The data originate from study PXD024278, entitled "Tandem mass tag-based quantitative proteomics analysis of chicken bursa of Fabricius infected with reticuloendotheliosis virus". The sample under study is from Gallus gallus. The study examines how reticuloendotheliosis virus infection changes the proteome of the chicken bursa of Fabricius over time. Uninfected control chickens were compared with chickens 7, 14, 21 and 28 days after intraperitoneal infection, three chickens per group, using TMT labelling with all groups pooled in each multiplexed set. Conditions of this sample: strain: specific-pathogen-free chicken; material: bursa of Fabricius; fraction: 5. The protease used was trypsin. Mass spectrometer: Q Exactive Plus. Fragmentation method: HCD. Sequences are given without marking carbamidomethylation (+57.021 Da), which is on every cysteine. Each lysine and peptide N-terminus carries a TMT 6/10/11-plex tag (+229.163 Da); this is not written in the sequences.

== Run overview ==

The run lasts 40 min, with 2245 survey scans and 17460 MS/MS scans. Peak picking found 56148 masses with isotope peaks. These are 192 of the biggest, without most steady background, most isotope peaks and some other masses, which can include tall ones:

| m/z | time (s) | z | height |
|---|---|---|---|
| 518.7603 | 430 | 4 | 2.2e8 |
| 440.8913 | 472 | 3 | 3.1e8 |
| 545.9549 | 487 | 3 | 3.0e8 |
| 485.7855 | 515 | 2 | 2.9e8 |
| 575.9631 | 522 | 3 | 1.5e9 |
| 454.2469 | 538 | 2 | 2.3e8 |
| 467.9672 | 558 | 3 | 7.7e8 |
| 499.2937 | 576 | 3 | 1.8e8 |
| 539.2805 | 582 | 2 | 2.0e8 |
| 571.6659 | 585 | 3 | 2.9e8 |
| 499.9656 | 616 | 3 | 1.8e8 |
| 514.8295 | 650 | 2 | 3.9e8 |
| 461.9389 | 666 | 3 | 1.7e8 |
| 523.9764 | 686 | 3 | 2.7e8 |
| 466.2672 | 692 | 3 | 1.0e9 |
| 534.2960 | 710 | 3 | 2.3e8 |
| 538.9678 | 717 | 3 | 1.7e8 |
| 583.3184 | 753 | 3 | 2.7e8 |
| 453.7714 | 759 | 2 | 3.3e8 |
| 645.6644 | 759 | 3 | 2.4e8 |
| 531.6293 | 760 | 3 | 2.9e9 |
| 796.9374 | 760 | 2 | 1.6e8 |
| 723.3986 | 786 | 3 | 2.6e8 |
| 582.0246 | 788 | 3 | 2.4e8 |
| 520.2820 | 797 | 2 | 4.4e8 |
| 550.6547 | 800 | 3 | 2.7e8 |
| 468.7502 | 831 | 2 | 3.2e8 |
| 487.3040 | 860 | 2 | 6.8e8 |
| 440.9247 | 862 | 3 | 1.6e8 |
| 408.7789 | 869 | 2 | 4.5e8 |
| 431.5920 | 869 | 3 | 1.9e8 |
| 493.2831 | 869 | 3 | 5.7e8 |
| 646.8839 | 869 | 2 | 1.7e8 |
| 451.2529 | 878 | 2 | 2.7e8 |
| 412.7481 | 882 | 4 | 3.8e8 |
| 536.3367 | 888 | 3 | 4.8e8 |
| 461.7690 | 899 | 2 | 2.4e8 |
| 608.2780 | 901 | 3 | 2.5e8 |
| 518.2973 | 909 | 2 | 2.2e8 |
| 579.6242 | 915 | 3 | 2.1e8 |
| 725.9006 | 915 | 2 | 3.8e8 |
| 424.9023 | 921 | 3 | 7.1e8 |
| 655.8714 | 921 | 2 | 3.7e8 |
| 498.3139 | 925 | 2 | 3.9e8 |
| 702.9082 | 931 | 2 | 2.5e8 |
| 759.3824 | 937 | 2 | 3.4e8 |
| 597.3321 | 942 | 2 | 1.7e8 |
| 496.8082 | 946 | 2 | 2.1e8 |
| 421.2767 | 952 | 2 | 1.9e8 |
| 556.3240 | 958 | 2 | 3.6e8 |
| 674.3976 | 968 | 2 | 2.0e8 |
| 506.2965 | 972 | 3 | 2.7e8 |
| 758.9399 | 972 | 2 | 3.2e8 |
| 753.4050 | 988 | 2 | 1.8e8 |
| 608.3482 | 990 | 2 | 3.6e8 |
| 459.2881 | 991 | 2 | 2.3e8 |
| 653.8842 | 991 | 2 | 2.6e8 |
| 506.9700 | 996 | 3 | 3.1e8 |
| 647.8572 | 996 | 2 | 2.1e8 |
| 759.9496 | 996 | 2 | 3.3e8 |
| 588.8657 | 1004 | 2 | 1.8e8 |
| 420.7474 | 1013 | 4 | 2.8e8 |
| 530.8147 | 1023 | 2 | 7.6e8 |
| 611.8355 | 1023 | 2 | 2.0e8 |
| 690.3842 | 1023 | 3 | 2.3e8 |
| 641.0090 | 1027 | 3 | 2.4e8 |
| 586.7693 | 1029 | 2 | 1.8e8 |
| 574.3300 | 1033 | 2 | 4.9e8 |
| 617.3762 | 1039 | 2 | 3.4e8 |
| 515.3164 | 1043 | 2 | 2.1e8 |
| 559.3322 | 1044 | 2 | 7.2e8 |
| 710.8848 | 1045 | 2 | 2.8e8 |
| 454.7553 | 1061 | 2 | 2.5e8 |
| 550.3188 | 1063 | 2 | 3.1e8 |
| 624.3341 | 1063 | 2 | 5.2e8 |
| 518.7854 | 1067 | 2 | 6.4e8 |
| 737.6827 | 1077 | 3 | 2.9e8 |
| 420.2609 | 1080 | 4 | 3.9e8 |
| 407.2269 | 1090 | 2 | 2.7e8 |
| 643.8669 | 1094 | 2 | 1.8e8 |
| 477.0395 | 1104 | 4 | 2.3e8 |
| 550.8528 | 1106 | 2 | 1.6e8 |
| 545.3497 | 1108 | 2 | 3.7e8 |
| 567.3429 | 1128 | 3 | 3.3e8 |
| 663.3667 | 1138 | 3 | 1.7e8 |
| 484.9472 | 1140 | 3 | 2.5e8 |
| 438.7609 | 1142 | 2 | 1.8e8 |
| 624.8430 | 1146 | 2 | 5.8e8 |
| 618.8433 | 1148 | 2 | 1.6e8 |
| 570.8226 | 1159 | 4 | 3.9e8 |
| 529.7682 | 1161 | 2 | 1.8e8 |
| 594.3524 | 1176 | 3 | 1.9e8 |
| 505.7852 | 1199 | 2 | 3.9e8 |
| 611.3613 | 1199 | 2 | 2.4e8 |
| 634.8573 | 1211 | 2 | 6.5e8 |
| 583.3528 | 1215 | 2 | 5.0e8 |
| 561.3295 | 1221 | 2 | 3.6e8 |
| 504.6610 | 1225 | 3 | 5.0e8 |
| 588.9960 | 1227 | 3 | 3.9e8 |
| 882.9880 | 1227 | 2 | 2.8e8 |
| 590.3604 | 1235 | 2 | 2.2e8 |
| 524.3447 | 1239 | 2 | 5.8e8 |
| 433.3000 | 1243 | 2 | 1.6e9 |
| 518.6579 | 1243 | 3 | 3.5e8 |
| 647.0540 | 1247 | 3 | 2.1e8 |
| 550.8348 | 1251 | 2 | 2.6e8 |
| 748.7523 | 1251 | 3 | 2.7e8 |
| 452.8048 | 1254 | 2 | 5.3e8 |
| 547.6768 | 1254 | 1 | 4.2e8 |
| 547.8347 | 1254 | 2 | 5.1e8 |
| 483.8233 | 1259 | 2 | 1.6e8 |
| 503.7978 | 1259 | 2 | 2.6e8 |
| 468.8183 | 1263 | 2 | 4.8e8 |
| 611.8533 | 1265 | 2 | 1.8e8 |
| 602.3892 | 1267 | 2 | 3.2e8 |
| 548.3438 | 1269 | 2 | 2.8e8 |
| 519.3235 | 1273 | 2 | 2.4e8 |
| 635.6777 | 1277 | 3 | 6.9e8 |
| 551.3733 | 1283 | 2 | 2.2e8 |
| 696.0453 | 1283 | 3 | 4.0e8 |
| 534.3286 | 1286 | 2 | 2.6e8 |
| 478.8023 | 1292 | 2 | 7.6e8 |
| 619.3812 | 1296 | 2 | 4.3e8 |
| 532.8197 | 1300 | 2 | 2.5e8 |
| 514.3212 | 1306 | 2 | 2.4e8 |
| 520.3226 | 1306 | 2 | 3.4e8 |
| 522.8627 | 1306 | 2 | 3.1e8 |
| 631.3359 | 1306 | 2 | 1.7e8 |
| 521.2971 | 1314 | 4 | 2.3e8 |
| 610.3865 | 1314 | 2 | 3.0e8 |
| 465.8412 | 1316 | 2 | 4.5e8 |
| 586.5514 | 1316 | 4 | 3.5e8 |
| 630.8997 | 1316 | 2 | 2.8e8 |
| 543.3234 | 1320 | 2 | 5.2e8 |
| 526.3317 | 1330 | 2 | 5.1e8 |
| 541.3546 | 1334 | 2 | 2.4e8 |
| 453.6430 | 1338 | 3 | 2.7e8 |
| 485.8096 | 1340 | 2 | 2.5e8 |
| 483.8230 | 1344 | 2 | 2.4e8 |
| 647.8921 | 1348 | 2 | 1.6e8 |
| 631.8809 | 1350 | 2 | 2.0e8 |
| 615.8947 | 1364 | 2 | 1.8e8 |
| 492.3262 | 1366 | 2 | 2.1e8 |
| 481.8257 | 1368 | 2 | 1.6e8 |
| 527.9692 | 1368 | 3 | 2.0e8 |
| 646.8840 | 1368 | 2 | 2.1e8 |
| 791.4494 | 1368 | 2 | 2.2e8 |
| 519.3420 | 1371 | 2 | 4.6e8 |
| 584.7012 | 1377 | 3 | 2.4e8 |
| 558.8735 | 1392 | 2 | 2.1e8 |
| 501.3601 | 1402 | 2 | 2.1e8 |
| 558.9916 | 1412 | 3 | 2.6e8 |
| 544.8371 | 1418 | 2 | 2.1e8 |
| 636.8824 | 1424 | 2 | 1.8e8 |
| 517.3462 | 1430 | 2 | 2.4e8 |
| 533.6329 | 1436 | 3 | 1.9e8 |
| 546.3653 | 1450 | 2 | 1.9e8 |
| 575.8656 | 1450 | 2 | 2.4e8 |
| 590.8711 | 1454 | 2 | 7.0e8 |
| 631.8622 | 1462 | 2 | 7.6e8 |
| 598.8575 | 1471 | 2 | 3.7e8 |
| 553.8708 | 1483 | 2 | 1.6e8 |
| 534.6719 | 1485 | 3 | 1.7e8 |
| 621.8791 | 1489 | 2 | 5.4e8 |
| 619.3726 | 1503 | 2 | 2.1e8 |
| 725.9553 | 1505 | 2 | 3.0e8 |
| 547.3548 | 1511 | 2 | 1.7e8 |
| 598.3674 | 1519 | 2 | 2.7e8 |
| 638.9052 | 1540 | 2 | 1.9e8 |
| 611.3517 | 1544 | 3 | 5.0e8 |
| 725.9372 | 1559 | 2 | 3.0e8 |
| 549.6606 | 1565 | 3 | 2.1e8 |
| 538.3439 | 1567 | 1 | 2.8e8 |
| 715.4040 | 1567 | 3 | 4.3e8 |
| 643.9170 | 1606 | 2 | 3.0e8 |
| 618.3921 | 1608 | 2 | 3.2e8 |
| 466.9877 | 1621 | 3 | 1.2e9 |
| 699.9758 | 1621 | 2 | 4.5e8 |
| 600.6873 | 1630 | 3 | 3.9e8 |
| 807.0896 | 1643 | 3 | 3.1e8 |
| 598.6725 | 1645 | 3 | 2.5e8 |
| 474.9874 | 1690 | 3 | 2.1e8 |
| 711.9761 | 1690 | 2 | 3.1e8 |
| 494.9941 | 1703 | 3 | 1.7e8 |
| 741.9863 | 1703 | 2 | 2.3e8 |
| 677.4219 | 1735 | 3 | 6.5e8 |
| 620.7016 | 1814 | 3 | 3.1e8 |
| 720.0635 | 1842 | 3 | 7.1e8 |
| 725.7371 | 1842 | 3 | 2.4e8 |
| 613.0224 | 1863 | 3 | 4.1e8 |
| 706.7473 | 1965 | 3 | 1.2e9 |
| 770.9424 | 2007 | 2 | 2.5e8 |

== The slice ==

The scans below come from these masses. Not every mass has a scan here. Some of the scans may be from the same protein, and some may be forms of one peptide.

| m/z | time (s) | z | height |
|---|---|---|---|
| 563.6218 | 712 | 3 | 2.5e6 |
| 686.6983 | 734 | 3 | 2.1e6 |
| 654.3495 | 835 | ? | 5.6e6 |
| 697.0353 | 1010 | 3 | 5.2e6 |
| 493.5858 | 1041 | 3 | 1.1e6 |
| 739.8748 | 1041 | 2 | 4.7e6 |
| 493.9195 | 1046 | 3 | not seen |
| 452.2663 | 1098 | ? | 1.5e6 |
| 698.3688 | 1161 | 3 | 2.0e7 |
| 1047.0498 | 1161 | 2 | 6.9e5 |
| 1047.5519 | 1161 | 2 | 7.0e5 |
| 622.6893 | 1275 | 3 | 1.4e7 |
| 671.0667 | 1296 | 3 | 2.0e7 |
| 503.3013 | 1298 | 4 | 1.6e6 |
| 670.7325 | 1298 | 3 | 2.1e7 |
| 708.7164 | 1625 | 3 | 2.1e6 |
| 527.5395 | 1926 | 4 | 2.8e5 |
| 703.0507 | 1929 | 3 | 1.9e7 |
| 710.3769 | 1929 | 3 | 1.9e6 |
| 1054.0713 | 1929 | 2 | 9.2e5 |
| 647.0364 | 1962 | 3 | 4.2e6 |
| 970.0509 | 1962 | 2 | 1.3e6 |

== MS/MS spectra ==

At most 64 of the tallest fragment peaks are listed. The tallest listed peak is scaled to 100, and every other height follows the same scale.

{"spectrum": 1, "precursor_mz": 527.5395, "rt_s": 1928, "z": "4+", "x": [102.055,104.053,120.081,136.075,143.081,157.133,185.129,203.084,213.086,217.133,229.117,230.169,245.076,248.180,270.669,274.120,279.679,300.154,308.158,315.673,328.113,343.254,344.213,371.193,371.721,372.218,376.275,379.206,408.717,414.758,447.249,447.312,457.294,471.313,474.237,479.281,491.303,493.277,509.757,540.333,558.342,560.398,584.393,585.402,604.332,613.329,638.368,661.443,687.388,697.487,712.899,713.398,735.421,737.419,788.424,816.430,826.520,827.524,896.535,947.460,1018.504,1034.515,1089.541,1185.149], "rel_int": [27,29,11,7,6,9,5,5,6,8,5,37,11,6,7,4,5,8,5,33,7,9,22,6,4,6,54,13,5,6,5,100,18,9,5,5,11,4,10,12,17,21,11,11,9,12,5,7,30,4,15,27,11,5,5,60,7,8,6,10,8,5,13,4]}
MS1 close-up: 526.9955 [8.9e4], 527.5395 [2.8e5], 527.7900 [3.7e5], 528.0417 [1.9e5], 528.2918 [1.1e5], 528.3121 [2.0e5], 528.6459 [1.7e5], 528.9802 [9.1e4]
First choice: NLTEEMAALDETIAK
Estimated confidence: 0.99
Other candidates: nothing close
Peak identities: 447.312 (y2), 816.430 (b5), 376.275 (y1), 230.169 (intact tag), 687.388 (b4), 104.053 (immonium M), 102.055 (immonium E), 344.213 (b1), 560.398 (y3), 457.294 (b2), 558.342 (b3), 1089.541 (b8), 540.333 (b3-H2O), 245.076 (internal DE), 947.460 (b6), 157.133 (internal AL-CO), 1018.504 (b7), 300.154 (internal ALD), 661.443 (y4), 143.081 (internal AA), 371.193 (internal AALD), 229.117 (internal LD), 203.084 (internal MA), 185.129 (internal AL), 274.120 (internal MAA)

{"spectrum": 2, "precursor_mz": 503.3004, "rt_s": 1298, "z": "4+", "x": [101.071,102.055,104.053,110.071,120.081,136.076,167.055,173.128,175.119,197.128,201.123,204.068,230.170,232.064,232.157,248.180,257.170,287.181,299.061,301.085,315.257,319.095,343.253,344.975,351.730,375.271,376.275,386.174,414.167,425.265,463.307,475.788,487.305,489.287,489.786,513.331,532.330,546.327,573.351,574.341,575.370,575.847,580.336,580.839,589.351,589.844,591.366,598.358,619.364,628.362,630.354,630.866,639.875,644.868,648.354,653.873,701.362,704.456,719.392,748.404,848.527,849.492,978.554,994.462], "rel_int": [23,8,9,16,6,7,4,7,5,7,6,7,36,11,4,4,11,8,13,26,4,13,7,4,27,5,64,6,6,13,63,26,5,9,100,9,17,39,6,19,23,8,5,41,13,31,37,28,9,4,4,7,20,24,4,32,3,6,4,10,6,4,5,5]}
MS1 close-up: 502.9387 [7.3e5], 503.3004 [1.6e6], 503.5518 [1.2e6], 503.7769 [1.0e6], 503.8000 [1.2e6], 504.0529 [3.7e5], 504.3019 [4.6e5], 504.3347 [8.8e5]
First choice: KDFEISQIQSK
Estimated confidence: 0.99
Other candidates: nothing close
Peak identities: 489.786 (b4^2+), 376.275 (y1), 463.307 (y2), 580.839 (b6-H2O^2+), 546.327 (b5^2+), 591.366 (y3), 230.170 (intact tag), 653.873 (b7^2+), 589.844 (b6^2+), 351.730 (b2^2+), 644.868 (b7-H2O^2+), 101.071 (immonium Q), 574.341 (y3-NH3), 425.265 (b3^2+), 102.055 (immonium E), 287.181 (y3-H2O^2+), 173.128 (internal IS-CO), 120.081 (immonium F), 704.456 (y4), 201.123 (internal IS), 573.351 (y3-H2O), 232.157 (y2^2+)

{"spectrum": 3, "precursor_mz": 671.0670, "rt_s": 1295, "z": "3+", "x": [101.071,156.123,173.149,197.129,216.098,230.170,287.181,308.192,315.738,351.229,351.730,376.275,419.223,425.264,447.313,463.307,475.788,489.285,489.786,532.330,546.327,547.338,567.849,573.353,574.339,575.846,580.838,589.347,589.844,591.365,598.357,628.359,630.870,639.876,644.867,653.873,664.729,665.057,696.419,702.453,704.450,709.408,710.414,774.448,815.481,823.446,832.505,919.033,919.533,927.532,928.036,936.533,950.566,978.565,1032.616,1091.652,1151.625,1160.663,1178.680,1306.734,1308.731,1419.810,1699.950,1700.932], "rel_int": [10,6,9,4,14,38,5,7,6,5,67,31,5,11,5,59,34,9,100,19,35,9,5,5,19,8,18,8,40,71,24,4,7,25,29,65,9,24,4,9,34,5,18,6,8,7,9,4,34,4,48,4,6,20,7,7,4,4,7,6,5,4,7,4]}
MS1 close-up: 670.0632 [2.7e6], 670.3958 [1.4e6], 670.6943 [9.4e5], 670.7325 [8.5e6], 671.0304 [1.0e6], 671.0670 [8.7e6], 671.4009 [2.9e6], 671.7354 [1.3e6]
First choice: KDFEISQIQSK selected as M+1
Estimated confidence: 0.99
Other candidates: nothing close
Peak identities: 489.786 (b4^2+), 591.365 (y3), 351.730 (b2^2+), 653.873 (b7^2+), 463.307 (y2), 589.844 (b6^2+), 230.170 (intact tag), 546.327 (b5^2+), 704.450 (y4), 919.533 (y6), 376.275 (y1), 644.867 (b7-H2O^2+), 665.057 (precursor-NH3^3+), 978.565 (b4), 574.339 (y3-NH3), 580.838 (b6-H2O^2+), 710.414 (b8^2+), 216.098 (internal SQ), 425.264 (b3^2+), 101.071 (immonium Q), 664.729 (precursor-H2O^3+), 832.505 (y5), 702.453 (b2), 815.481 (y5-NH3), 1178.680 (b6), 1091.652 (b5), 1032.616 (y7), 774.448 (b9^2+), 1306.734 (b7), 950.566 (a4), 1308.731 (y9), 287.181 (y3-H2O^2+), 573.353 (y3-H2O), 1160.663 (b6-H2O), 1419.810 (b8)

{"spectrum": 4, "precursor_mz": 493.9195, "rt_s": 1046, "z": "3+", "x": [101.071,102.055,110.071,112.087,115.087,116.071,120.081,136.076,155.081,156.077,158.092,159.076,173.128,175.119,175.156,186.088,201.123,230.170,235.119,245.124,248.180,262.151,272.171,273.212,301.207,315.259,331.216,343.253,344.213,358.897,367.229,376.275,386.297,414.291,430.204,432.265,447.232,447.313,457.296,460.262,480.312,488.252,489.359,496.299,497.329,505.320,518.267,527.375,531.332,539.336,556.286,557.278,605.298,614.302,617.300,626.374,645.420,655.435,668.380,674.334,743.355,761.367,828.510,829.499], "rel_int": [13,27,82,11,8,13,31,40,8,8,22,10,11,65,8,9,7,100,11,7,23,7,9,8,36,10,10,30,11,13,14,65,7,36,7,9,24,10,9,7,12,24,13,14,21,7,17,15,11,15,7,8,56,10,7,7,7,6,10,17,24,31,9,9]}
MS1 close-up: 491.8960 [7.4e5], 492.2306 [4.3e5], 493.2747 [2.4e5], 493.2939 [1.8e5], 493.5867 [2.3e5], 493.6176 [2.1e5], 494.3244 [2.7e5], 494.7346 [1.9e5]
First choice: EEWSISAGQSR selected as M+1
Estimated confidence: 0.99
Other candidates: nothing close
Peak identities: 230.170 (intact tag), 175.119 (y1), 605.298 (y6), 761.367 (b4), 102.055 (immonium E), 488.252 (b2), 447.232 (y4), 743.355 (b4-H2O), 158.092 (y1-NH3), 518.267 (y5), 674.334 (b3), 101.071 (immonium Q), 112.087 (immonium R-NH3), 331.216 (a1), 262.151 (y2), 460.262 (a2), 245.124 (y2-NH3), 430.204 (y4-NH3)

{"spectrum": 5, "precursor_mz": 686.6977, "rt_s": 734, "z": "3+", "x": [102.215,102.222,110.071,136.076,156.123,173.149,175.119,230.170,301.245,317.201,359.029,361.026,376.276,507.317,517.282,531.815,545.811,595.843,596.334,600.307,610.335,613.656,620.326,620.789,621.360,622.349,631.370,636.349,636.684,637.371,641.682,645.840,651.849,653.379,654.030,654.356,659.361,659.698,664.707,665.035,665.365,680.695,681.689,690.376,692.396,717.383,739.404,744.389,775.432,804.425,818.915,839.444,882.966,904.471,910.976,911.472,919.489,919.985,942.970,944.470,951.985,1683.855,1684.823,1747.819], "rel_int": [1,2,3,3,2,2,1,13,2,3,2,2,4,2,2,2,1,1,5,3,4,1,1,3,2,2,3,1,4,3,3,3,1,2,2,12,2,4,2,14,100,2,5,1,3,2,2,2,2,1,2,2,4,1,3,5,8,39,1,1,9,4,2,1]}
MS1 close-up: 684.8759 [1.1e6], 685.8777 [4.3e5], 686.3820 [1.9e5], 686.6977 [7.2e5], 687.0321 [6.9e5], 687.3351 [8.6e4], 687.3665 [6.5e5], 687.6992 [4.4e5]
First choice: SAESEKEM[Oxidation]ANMK
Estimated confidence: 0.90
Other candidates: nothing close
Peak identities: 665.365 (precursor-CH4SO^3+), 230.170 (intact tag), 376.276 (y1), 610.335 (b7^2+), 692.396 (y4), 317.201 (b1), 517.282 (b3), 775.432 (y5-CH4SO), 680.695 (precursor-H2O^3+), 507.317 (y2), 621.360 (y3), 545.811 (b6^2+), 904.471 (y6-CH4SO)

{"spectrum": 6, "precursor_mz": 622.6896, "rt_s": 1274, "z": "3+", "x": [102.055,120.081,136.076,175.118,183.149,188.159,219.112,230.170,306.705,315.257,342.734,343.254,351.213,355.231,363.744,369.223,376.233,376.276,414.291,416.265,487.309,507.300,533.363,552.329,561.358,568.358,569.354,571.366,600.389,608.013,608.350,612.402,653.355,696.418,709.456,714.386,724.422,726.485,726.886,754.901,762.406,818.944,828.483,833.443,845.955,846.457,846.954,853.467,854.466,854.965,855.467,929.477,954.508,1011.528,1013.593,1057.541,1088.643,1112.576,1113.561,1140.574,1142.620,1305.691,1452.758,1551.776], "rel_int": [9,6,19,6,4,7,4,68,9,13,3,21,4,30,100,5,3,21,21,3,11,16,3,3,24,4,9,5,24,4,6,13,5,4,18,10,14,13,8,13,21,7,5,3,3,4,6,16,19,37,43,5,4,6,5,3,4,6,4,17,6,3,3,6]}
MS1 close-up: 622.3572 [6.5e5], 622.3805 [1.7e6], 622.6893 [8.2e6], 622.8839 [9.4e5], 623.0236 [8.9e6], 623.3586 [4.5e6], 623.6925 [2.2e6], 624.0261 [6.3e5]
First choice: LAFYETGEPPRK
Estimated confidence: 0.99
Other candidates: nothing close
Peak identities: 363.744 (y4^2+), 230.170 (intact tag), 355.231 (y4-NH3^2+), 561.358 (b3), 762.406 (y11^2+), 414.291 (b2), 343.254 (b1), 376.276 (y1), 136.076 (immonium Y), 709.456 (y4-NH3), 1140.574 (b8), 507.300 (y7^2+), 853.467 (b5), 724.422 (b4), 726.485 (y4), 612.402 (y3-NH3), 315.257 (a1), 102.055 (immonium E), 306.705 (y3-NH3^2+), 726.886 (y10^2+), 120.081 (immonium F), 1011.528 (b7), 1112.576 (a8), 653.355 (y9^2+), 1013.593 (y7), 351.213 (internal PPR), 954.508 (b6), 219.112 (internal AF), 1305.691 (y9), 1452.758 (y10), 533.363 (a3)

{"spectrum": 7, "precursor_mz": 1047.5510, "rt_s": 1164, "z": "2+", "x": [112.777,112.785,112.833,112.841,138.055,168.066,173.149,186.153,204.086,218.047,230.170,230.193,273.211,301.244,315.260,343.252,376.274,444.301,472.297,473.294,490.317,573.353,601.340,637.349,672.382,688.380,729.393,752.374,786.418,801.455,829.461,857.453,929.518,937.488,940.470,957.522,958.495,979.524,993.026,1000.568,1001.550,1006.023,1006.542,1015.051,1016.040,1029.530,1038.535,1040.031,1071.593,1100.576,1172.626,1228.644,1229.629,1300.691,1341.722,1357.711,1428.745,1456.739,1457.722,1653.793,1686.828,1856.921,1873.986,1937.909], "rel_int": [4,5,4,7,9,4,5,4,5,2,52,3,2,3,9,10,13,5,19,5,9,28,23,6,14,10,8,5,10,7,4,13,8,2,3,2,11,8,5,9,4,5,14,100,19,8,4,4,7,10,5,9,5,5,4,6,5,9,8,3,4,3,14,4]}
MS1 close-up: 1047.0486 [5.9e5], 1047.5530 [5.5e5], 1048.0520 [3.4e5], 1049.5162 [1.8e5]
First choice: LEEAGGATAAQIDM[Oxidation]NK selected as M+1
Estimated confidence: 0.99
Other candidates: nothing close
Peak identities: 1015.051 (precursor-CH4SO^2+), 230.170 (intact tag), 573.353 (a3), 601.340 (b3), 472.297 (b2), 672.382 (b4), 857.453 (b7), 376.274 (y1), 958.495 (b8), 688.380 (y4-CH4SO), 1100.576 (b10), 786.418 (b6), 343.252 (b1), 1456.739 (b13), 315.260 (a1), 1228.644 (b11), 490.317 (y2), 1029.530 (b9), 729.393 (b5), 929.518 (y6-CH4SO), 1071.593 (y8-CH4SO), 637.349 (y3), 1428.745 (a13), 473.294 (y2-NH3), 752.374 (y4), 444.301 (a2), 829.461 (a7), 1341.722 (b12), 1038.535 (precursor-NH3^2+)

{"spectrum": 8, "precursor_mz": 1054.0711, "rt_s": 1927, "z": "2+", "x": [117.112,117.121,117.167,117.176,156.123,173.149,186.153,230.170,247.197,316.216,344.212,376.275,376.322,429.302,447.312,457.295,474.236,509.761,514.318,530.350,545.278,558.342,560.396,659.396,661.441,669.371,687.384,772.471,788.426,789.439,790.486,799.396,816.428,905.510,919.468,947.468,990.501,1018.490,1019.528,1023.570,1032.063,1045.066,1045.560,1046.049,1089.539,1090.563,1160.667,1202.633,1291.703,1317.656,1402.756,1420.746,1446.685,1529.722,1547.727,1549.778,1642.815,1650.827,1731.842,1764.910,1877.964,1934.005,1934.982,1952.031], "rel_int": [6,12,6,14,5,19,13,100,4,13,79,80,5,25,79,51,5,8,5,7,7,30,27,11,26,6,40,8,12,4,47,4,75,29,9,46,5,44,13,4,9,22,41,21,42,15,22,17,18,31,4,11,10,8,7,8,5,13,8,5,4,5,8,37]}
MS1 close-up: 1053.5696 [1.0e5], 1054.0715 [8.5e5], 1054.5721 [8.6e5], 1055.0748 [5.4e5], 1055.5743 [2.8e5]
The same neutral mass as scan 1, in a different charge state and at about the same time. Shared peaks include scan 1's b5, b6, b7, b8, y1, y2, y3 and y4.
First choice: NLTEEMAALDETIAK
Estimated confidence: 0.99
Other candidates: nothing close
Peak identities: 230.170 (intact tag), 376.275 (y1), 344.212 (b1), 447.312 (y2), 816.428 (b5), 457.295 (b2), 790.486 (y5), 947.468 (b6), 1018.490 (b7), 1089.539 (b8), 1045.560 (precursor-NH3^2+), 687.384 (b4), 1317.656 (b10), 558.342 (b3), 905.510 (y6), 560.396 (y3), 661.441 (y4), 429.302 (a2), 1160.667 (y9), 1045.066 (precursor-H2O^2+), 1291.703 (y10), 1202.633 (b9), 316.216 (a1), 1650.827 (y13), 788.426 (a5), 1420.746 (y11), 1446.685 (b11), 919.468 (a6), 772.471 (y5-H2O), 1549.778 (y12), 1529.722 (b12-H2O), 1731.842 (b14), 1547.727 (b12), 530.350 (a3), 669.371 (b4-H2O), 1642.815 (b13-H2O), 1402.756 (y11-H2O), 799.396 (b5-NH3)

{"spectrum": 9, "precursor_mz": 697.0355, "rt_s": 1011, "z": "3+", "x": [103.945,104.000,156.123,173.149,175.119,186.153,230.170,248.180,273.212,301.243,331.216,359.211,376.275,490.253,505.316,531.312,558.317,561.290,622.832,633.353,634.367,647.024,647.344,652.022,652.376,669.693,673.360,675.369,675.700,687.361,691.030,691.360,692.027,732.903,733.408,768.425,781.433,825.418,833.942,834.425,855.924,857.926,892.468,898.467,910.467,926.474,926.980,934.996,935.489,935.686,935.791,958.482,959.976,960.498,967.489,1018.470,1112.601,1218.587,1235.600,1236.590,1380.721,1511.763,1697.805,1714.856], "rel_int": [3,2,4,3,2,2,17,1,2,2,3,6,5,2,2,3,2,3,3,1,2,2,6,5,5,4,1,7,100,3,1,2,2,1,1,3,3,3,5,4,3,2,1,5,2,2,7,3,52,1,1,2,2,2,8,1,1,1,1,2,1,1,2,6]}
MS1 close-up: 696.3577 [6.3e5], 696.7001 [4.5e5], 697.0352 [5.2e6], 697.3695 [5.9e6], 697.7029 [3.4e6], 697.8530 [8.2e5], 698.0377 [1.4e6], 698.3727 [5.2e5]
First choice: EMANM[Oxidation]KEEFEK
Estimated confidence: 0.90
Other candidates: nothing close
Peak identities: 675.700 (precursor-CH4SO^3+), 230.170 (intact tag), 359.211 (b1), 376.275 (y1), 652.376 (y3), 781.433 (y4), 331.216 (a1), 561.290 (b3), 634.367 (y6^2+), 490.253 (b2), 691.360 (precursor-NH3^3+), 910.467 (y5), 505.316 (y2), 892.468 (y5-H2O), 1511.763 (y8-NH3), 691.030 (precursor-H2O^3+)

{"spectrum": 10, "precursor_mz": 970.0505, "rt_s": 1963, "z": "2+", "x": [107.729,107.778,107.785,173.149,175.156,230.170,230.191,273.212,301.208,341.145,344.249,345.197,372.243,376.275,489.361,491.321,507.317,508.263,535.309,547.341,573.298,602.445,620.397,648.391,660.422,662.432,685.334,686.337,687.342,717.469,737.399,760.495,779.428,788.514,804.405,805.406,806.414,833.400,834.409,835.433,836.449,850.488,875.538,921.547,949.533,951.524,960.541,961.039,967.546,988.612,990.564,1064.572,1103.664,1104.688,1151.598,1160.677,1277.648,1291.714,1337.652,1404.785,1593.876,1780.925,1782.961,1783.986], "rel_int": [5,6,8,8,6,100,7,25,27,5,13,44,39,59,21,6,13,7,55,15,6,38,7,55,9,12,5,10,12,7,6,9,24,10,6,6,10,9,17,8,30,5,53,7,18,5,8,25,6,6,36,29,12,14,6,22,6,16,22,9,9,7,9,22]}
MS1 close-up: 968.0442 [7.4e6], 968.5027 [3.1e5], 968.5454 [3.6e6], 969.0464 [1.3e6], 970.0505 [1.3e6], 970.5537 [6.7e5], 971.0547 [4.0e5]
First choice: AAYLMGLN[Deamidated]SADLLK
Estimated confidence: 0.99
Other candidates: nothing close
Peak identities: 230.170 (intact tag), 376.275 (y1), 535.309 (b3), 648.391 (b4), 875.538 (y6), 372.243 (b2), 602.445 (y3), 990.564 (y7), 836.449 (b6), 1064.572 (b8), 301.208 (b1), 273.212 (a1), 961.039 (precursor-H2O^2+), 779.428 (b5), 1160.677 (y9), 1337.652 (b11), 489.361 (y2), 949.533 (b7), 1291.714 (y10), 507.317 (a3), 344.249 (a2), 1103.664 (y8), 788.514 (y5), 1404.785 (y11), 620.397 (a4), 717.469 (y4), 921.547 (a7), 1151.598 (b9)

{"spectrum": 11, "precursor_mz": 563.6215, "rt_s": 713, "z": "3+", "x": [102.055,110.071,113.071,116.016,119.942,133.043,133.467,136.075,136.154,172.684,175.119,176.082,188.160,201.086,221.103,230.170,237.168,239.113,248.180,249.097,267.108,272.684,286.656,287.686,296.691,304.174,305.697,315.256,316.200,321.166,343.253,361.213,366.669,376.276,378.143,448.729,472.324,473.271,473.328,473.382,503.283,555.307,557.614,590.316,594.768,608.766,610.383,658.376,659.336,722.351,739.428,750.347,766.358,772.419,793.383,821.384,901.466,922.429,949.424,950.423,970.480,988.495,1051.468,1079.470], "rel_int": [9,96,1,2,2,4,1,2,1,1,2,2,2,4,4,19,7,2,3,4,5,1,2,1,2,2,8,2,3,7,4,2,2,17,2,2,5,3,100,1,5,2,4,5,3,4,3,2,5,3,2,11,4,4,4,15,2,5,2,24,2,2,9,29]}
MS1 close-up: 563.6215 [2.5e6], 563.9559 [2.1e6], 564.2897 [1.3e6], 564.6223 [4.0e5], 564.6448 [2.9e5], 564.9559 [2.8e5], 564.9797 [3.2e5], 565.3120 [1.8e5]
First choice: LCSCAEEHPK
Estimated confidence: 0.99
Other candidates: nothing close
Peak identities: 473.328 (y2), 110.071 (immonium H), 1079.470 (b7), 950.423 (b6), 230.170 (intact tag), 376.276 (y1), 821.384 (b5), 750.347 (b4), 102.055 (immonium E), 1051.468 (a7), 305.697 (y3^2+), 237.168 (y2^2+), 590.316 (b3), 922.429 (a6), 503.283 (b2), 267.108 (internal EH), 343.253 (b1), 793.383 (a5), 201.086 (internal AE), 608.766 (b8^2+), 249.097 (internal EH-H2O), 557.614 (precursor-H2O^3+), 133.043 (immonium C(cam)), 722.351 (a4), 610.383 (y3), 739.428 (y4), 315.256 (a1), 239.113 (internal EH-CO), 361.213 (y4-H2O^2+)

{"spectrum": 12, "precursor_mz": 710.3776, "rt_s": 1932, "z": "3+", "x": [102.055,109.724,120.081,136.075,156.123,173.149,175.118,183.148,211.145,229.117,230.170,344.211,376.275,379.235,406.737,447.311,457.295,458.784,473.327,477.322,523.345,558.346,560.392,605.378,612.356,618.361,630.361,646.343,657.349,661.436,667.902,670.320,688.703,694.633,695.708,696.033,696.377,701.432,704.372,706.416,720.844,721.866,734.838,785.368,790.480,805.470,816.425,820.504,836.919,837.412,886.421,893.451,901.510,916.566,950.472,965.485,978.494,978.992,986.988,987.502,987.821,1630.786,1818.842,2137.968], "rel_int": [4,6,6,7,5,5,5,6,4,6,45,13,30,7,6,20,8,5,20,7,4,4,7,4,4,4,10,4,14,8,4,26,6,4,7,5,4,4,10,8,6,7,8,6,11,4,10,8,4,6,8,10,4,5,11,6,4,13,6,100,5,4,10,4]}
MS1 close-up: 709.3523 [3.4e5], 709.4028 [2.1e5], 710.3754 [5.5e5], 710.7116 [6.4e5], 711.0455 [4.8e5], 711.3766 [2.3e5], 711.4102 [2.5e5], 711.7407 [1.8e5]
Against scan 1, the neutral mass is about 21.98 Da heavier. The peaks in common include scan 1's b1, b2, b3, b5, y1, y2, y3 and y4.
First choice: NLTEEMAALDETIAK plus a sodium ion in place of a proton (+21.982 Da), site not determined
Estimated confidence: 0.90
Other candidates: nothing close
Peak identities: 230.170 (intact tag), 376.275 (y1), 447.311 (y2), 657.349 (y10^2+), 344.211 (b1), 790.480 (y5), 704.372 (precursor-H2O^3+), 893.451 (y14^2+), 816.425 (b5), 661.436 (y4), 457.295 (b2), 721.866 (y11^2+), 560.392 (y3), 558.346 (b3), 836.919 (y13^2+), 102.055 (immonium E)

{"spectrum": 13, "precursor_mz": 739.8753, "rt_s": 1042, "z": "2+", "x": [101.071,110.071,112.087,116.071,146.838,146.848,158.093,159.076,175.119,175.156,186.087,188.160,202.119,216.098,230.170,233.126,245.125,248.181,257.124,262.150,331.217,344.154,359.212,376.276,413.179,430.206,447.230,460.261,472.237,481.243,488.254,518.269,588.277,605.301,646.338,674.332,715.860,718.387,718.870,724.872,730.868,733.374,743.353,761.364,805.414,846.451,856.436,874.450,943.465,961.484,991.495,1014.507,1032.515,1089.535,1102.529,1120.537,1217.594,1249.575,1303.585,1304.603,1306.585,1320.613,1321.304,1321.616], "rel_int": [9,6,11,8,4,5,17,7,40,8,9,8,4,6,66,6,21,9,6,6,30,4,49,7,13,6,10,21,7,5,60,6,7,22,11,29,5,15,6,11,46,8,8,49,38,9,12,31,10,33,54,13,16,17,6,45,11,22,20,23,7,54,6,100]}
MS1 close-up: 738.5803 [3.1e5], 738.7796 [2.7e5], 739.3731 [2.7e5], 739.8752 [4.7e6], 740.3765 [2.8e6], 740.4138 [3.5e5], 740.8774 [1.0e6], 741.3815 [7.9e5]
First choice: EEWSISAGQSR
Estimated confidence: 0.99
Other candidates: nothing close
Peak identities: 230.170 (intact tag), 488.254 (b2), 991.495 (y9), 761.364 (b4), 359.212 (b1), 730.868 (precursor-H2O^2+), 1120.537 (y10), 175.119 (y1), 805.414 (y8), 961.484 (b6), 874.450 (b5), 331.217 (a1), 674.332 (b3), 605.301 (y6), 460.261 (a2), 245.125 (y2-NH3), 158.093 (y1-NH3), 1089.535 (b8), 1032.515 (b7), 718.387 (y7), 1014.507 (b7-H2O), 856.436 (b5-H2O), 646.338 (a3), 112.087 (immonium R-NH3), 1217.594 (b9), 943.465 (b6-H2O), 447.230 (y4), 846.451 (a5), 186.087 (internal GQ), 101.071 (immonium Q), 743.353 (b4-H2O), 733.374 (a4), 159.076 (internal SA), 588.277 (y6-NH3), 262.150 (y2), 257.124 (internal AGQ), 430.206 (y4-NH3), 1102.529 (y10-H2O), 216.098 (internal QS), 518.269 (y5), 344.154 (internal SAGQ)

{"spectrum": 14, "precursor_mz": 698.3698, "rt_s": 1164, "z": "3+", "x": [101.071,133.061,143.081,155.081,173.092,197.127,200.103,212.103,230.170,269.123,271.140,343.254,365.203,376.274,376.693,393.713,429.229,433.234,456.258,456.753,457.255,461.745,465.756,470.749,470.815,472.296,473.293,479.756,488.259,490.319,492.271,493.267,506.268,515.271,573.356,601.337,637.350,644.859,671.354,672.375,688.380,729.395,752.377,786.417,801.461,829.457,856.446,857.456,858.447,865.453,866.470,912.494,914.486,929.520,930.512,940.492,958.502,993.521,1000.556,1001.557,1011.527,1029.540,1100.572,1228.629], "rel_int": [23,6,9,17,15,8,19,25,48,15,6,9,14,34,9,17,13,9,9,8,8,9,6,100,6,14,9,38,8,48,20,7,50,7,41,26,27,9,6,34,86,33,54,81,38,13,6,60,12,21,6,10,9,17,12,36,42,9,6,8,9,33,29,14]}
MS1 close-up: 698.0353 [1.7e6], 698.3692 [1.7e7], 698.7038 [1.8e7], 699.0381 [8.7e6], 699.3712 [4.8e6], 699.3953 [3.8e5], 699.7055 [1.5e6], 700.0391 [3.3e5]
First choice: LEEAGGATAAQIDM[Oxidation]NK
Estimated confidence: 0.99
Other candidates: nothing close
Peak identities: 688.380 (y4-CH4SO), 786.417 (b6), 857.456 (b7), 752.377 (y4), 230.170 (intact tag), 490.319 (y2), 958.502 (b8), 573.356 (y3-CH4SO), 801.461 (y5-CH4SO), 940.492 (b8-H2O), 672.375 (b4), 376.274 (y1), 729.395 (b5), 1029.540 (b9), 1100.572 (b10), 637.350 (y3), 601.337 (b3), 101.071 (immonium Q), 865.453 (y5), 200.103 (internal AQ), 929.520 (y6-CH4SO), 155.081 (internal AT-H2O), 173.092 (internal AT), 1228.629 (b11), 472.296 (b2), 829.457 (a7), 930.512 (a8), 143.081 (internal AA), 993.521 (y6), 473.293 (y2-NH3), 343.254 (b1), 376.693 (y4^2+), 433.234 (y5^2+), 1011.527 (b9-H2O), 488.259 (y6-H2O^2+), 271.140 (internal AAQ), 1000.556 (y7-CH4SO)

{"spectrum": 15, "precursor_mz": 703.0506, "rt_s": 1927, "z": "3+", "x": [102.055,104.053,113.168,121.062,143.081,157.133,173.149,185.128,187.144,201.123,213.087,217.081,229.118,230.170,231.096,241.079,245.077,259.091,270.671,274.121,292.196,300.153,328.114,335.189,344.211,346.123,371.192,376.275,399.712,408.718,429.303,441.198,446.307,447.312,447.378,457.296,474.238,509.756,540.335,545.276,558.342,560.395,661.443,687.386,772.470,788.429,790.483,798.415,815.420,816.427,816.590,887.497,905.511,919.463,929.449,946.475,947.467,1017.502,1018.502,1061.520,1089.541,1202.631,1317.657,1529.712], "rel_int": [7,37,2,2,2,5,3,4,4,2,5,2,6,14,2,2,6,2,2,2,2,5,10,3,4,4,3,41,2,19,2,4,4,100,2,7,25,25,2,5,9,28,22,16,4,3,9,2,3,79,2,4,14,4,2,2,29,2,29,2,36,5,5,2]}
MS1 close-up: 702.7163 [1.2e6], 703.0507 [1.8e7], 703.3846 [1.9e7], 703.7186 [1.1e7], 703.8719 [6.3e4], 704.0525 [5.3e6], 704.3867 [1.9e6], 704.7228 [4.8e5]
Same neutral mass as scan 1, in a different charge state and at about the same time. The peaks in common include that scan's b5, b6, b7, b8, y1, y2, y3 and y4.
First choice: NLTEEMAALDETIAK
Estimated confidence: 0.99
Other candidates: nothing close
Peak identities: 447.312 (y2), 816.427 (b5), 376.275 (y1), 104.053 (immonium M), 1089.541 (b8), 1018.502 (b7), 947.467 (b6), 560.395 (y3), 661.443 (y4), 687.386 (b4), 905.511 (y6), 230.170 (intact tag), 328.114 (internal DET-H2O), 790.483 (y5), 558.342 (b3), 102.055 (immonium E), 457.296 (b2), 245.077 (internal DE), 229.118 (internal LD), 1202.631 (b9), 1317.657 (b10), 157.133 (internal AL-CO), 213.087 (internal TE-H2O), 300.153 (internal ALD), 185.128 (internal AL), 346.123 (internal DET), 887.497 (y6-H2O), 772.470 (y5-H2O), 344.211 (b1), 788.429 (a5), 371.192 (internal AALD), 929.449 (b6-H2O), 798.415 (b5-H2O), 201.123 (internal LD-CO), 217.081 (internal DE-CO), 259.091 (internal EE), 231.096 (internal TE), 241.079 (internal EE-H2O), 274.121 (internal MAA), 429.303 (a2), 540.335 (b3-H2O), 143.081 (internal AA)

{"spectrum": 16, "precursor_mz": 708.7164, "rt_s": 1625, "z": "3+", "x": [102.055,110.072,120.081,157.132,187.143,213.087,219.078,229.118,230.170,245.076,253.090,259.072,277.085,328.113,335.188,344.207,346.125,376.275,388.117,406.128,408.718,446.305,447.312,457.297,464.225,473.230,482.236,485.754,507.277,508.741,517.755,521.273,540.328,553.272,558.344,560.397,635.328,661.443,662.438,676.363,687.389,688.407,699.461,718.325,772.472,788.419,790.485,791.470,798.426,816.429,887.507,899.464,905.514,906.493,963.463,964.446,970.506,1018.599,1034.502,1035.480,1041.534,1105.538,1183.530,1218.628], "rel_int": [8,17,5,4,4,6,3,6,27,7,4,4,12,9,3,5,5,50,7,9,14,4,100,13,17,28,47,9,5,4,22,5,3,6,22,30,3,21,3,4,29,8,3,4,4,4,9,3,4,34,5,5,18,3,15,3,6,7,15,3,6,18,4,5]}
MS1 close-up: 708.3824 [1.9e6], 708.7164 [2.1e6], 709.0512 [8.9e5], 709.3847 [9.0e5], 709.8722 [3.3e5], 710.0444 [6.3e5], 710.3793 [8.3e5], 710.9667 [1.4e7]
First choice: NLTEEM[Oxidation]AALDETIAK selected as M+1
Estimated confidence: 0.99
Other candidates: nothing close
Peak identities: 447.312 (y2), 376.275 (y1), 816.429 (b5), 560.397 (y3), 687.389 (b4), 230.170 (intact tag), 558.344 (b3), 661.443 (y4), 905.514 (y6), 1105.538 (b8), 963.463 (b6), 1034.502 (b7), 457.297 (b2), 277.085 (internal EM[Oxidation]), 790.485 (y5), 328.113 (internal DET-H2O), 406.128 (internal EEM[Oxidation]), 102.055 (immonium E), 245.076 (internal DE), 1018.599 (y7), 388.117 (internal EEM[Oxidation]-H2O), 229.118 (internal LD), 1041.534 (b8-CH4SO), 970.506 (b7-CH4SO), 1218.628 (b9), 899.464 (b6-CH4SO), 887.507 (y6-H2O), 346.125 (internal DET), 772.472 (y5-H2O), 798.426 (b5-H2O), 259.072 (internal EM[Oxidation]-H2O), 219.078 (internal M[Oxidation]A), 540.328 (b3-H2O)

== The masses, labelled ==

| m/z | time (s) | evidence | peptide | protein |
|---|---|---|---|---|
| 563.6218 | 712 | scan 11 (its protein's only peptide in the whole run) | LCSCAEEHPK | FBXO5 (rests on one peptide) |
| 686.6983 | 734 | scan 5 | SAESEKEM[Oxidation]ANMK | MYH1B (or a close relative) |
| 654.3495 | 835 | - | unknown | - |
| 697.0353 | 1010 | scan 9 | EMANM[Oxidation]KEEFEK | MYH1B (or a close relative) |
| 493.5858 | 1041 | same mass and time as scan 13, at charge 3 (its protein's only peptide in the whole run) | EEWSISAGQSR | ATAD2B (rests on one peptide) |
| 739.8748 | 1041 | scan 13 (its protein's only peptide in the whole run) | EEWSISAGQSR | ATAD2B (rests on one peptide) |
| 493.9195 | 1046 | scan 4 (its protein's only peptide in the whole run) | EEWSISAGQSR selected as M+1 | ATAD2B (rests on one peptide) |
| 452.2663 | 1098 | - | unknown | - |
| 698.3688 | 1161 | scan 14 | LEEAGGATAAQIDM[Oxidation]NK | MYH1B |
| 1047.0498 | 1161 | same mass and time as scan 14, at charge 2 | LEEAGGATAAQIDM[Oxidation]NK | MYH1B |
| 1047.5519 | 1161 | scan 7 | LEEAGGATAAQIDM[Oxidation]NK selected as M+1 | MYH1B |
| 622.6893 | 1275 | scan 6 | LAFYETGEPPRK | Nucleolar protein 56 (Q5ZMD0) |
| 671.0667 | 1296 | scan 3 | KDFEISQIQSK selected as M+1 | MYH1B (or a close relative) |
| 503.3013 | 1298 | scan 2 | KDFEISQIQSK | MYH1B (or a close relative) |
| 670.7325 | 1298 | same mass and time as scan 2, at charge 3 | KDFEISQIQSK | MYH1B (or a close relative) |
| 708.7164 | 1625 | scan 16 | NLTEEM[Oxidation]AALDETIAK selected as M+1 | MYH1B |
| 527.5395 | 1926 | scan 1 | NLTEEMAALDETIAK | MYH1B |
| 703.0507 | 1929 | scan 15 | NLTEEMAALDETIAK | MYH1B |
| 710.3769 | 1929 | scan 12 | NLTEEMAALDETIAK plus a sodium ion in place of a proton (+21.982 Da), site not determined | MYH1B |
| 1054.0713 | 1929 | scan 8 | NLTEEMAALDETIAK | MYH1B |
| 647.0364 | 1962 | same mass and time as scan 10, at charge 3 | AAYLMGLN[Deamidated]SADLLK | MYH1B |
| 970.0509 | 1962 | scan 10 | AAYLMGLN[Deamidated]SADLLK | MYH1B |

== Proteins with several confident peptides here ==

- Scans 1, 2, 3, 5, 7, 8, 9, 10, 12, 14, 15 and 16: 6 peptides of Myosin-1B (MYH1B, P02565). These scans cover residues 387-400, 847-863, 982-996, 1088-1098 and 1155-1170 of its 1940 residues. 3 of the peptides could also come from a close relative.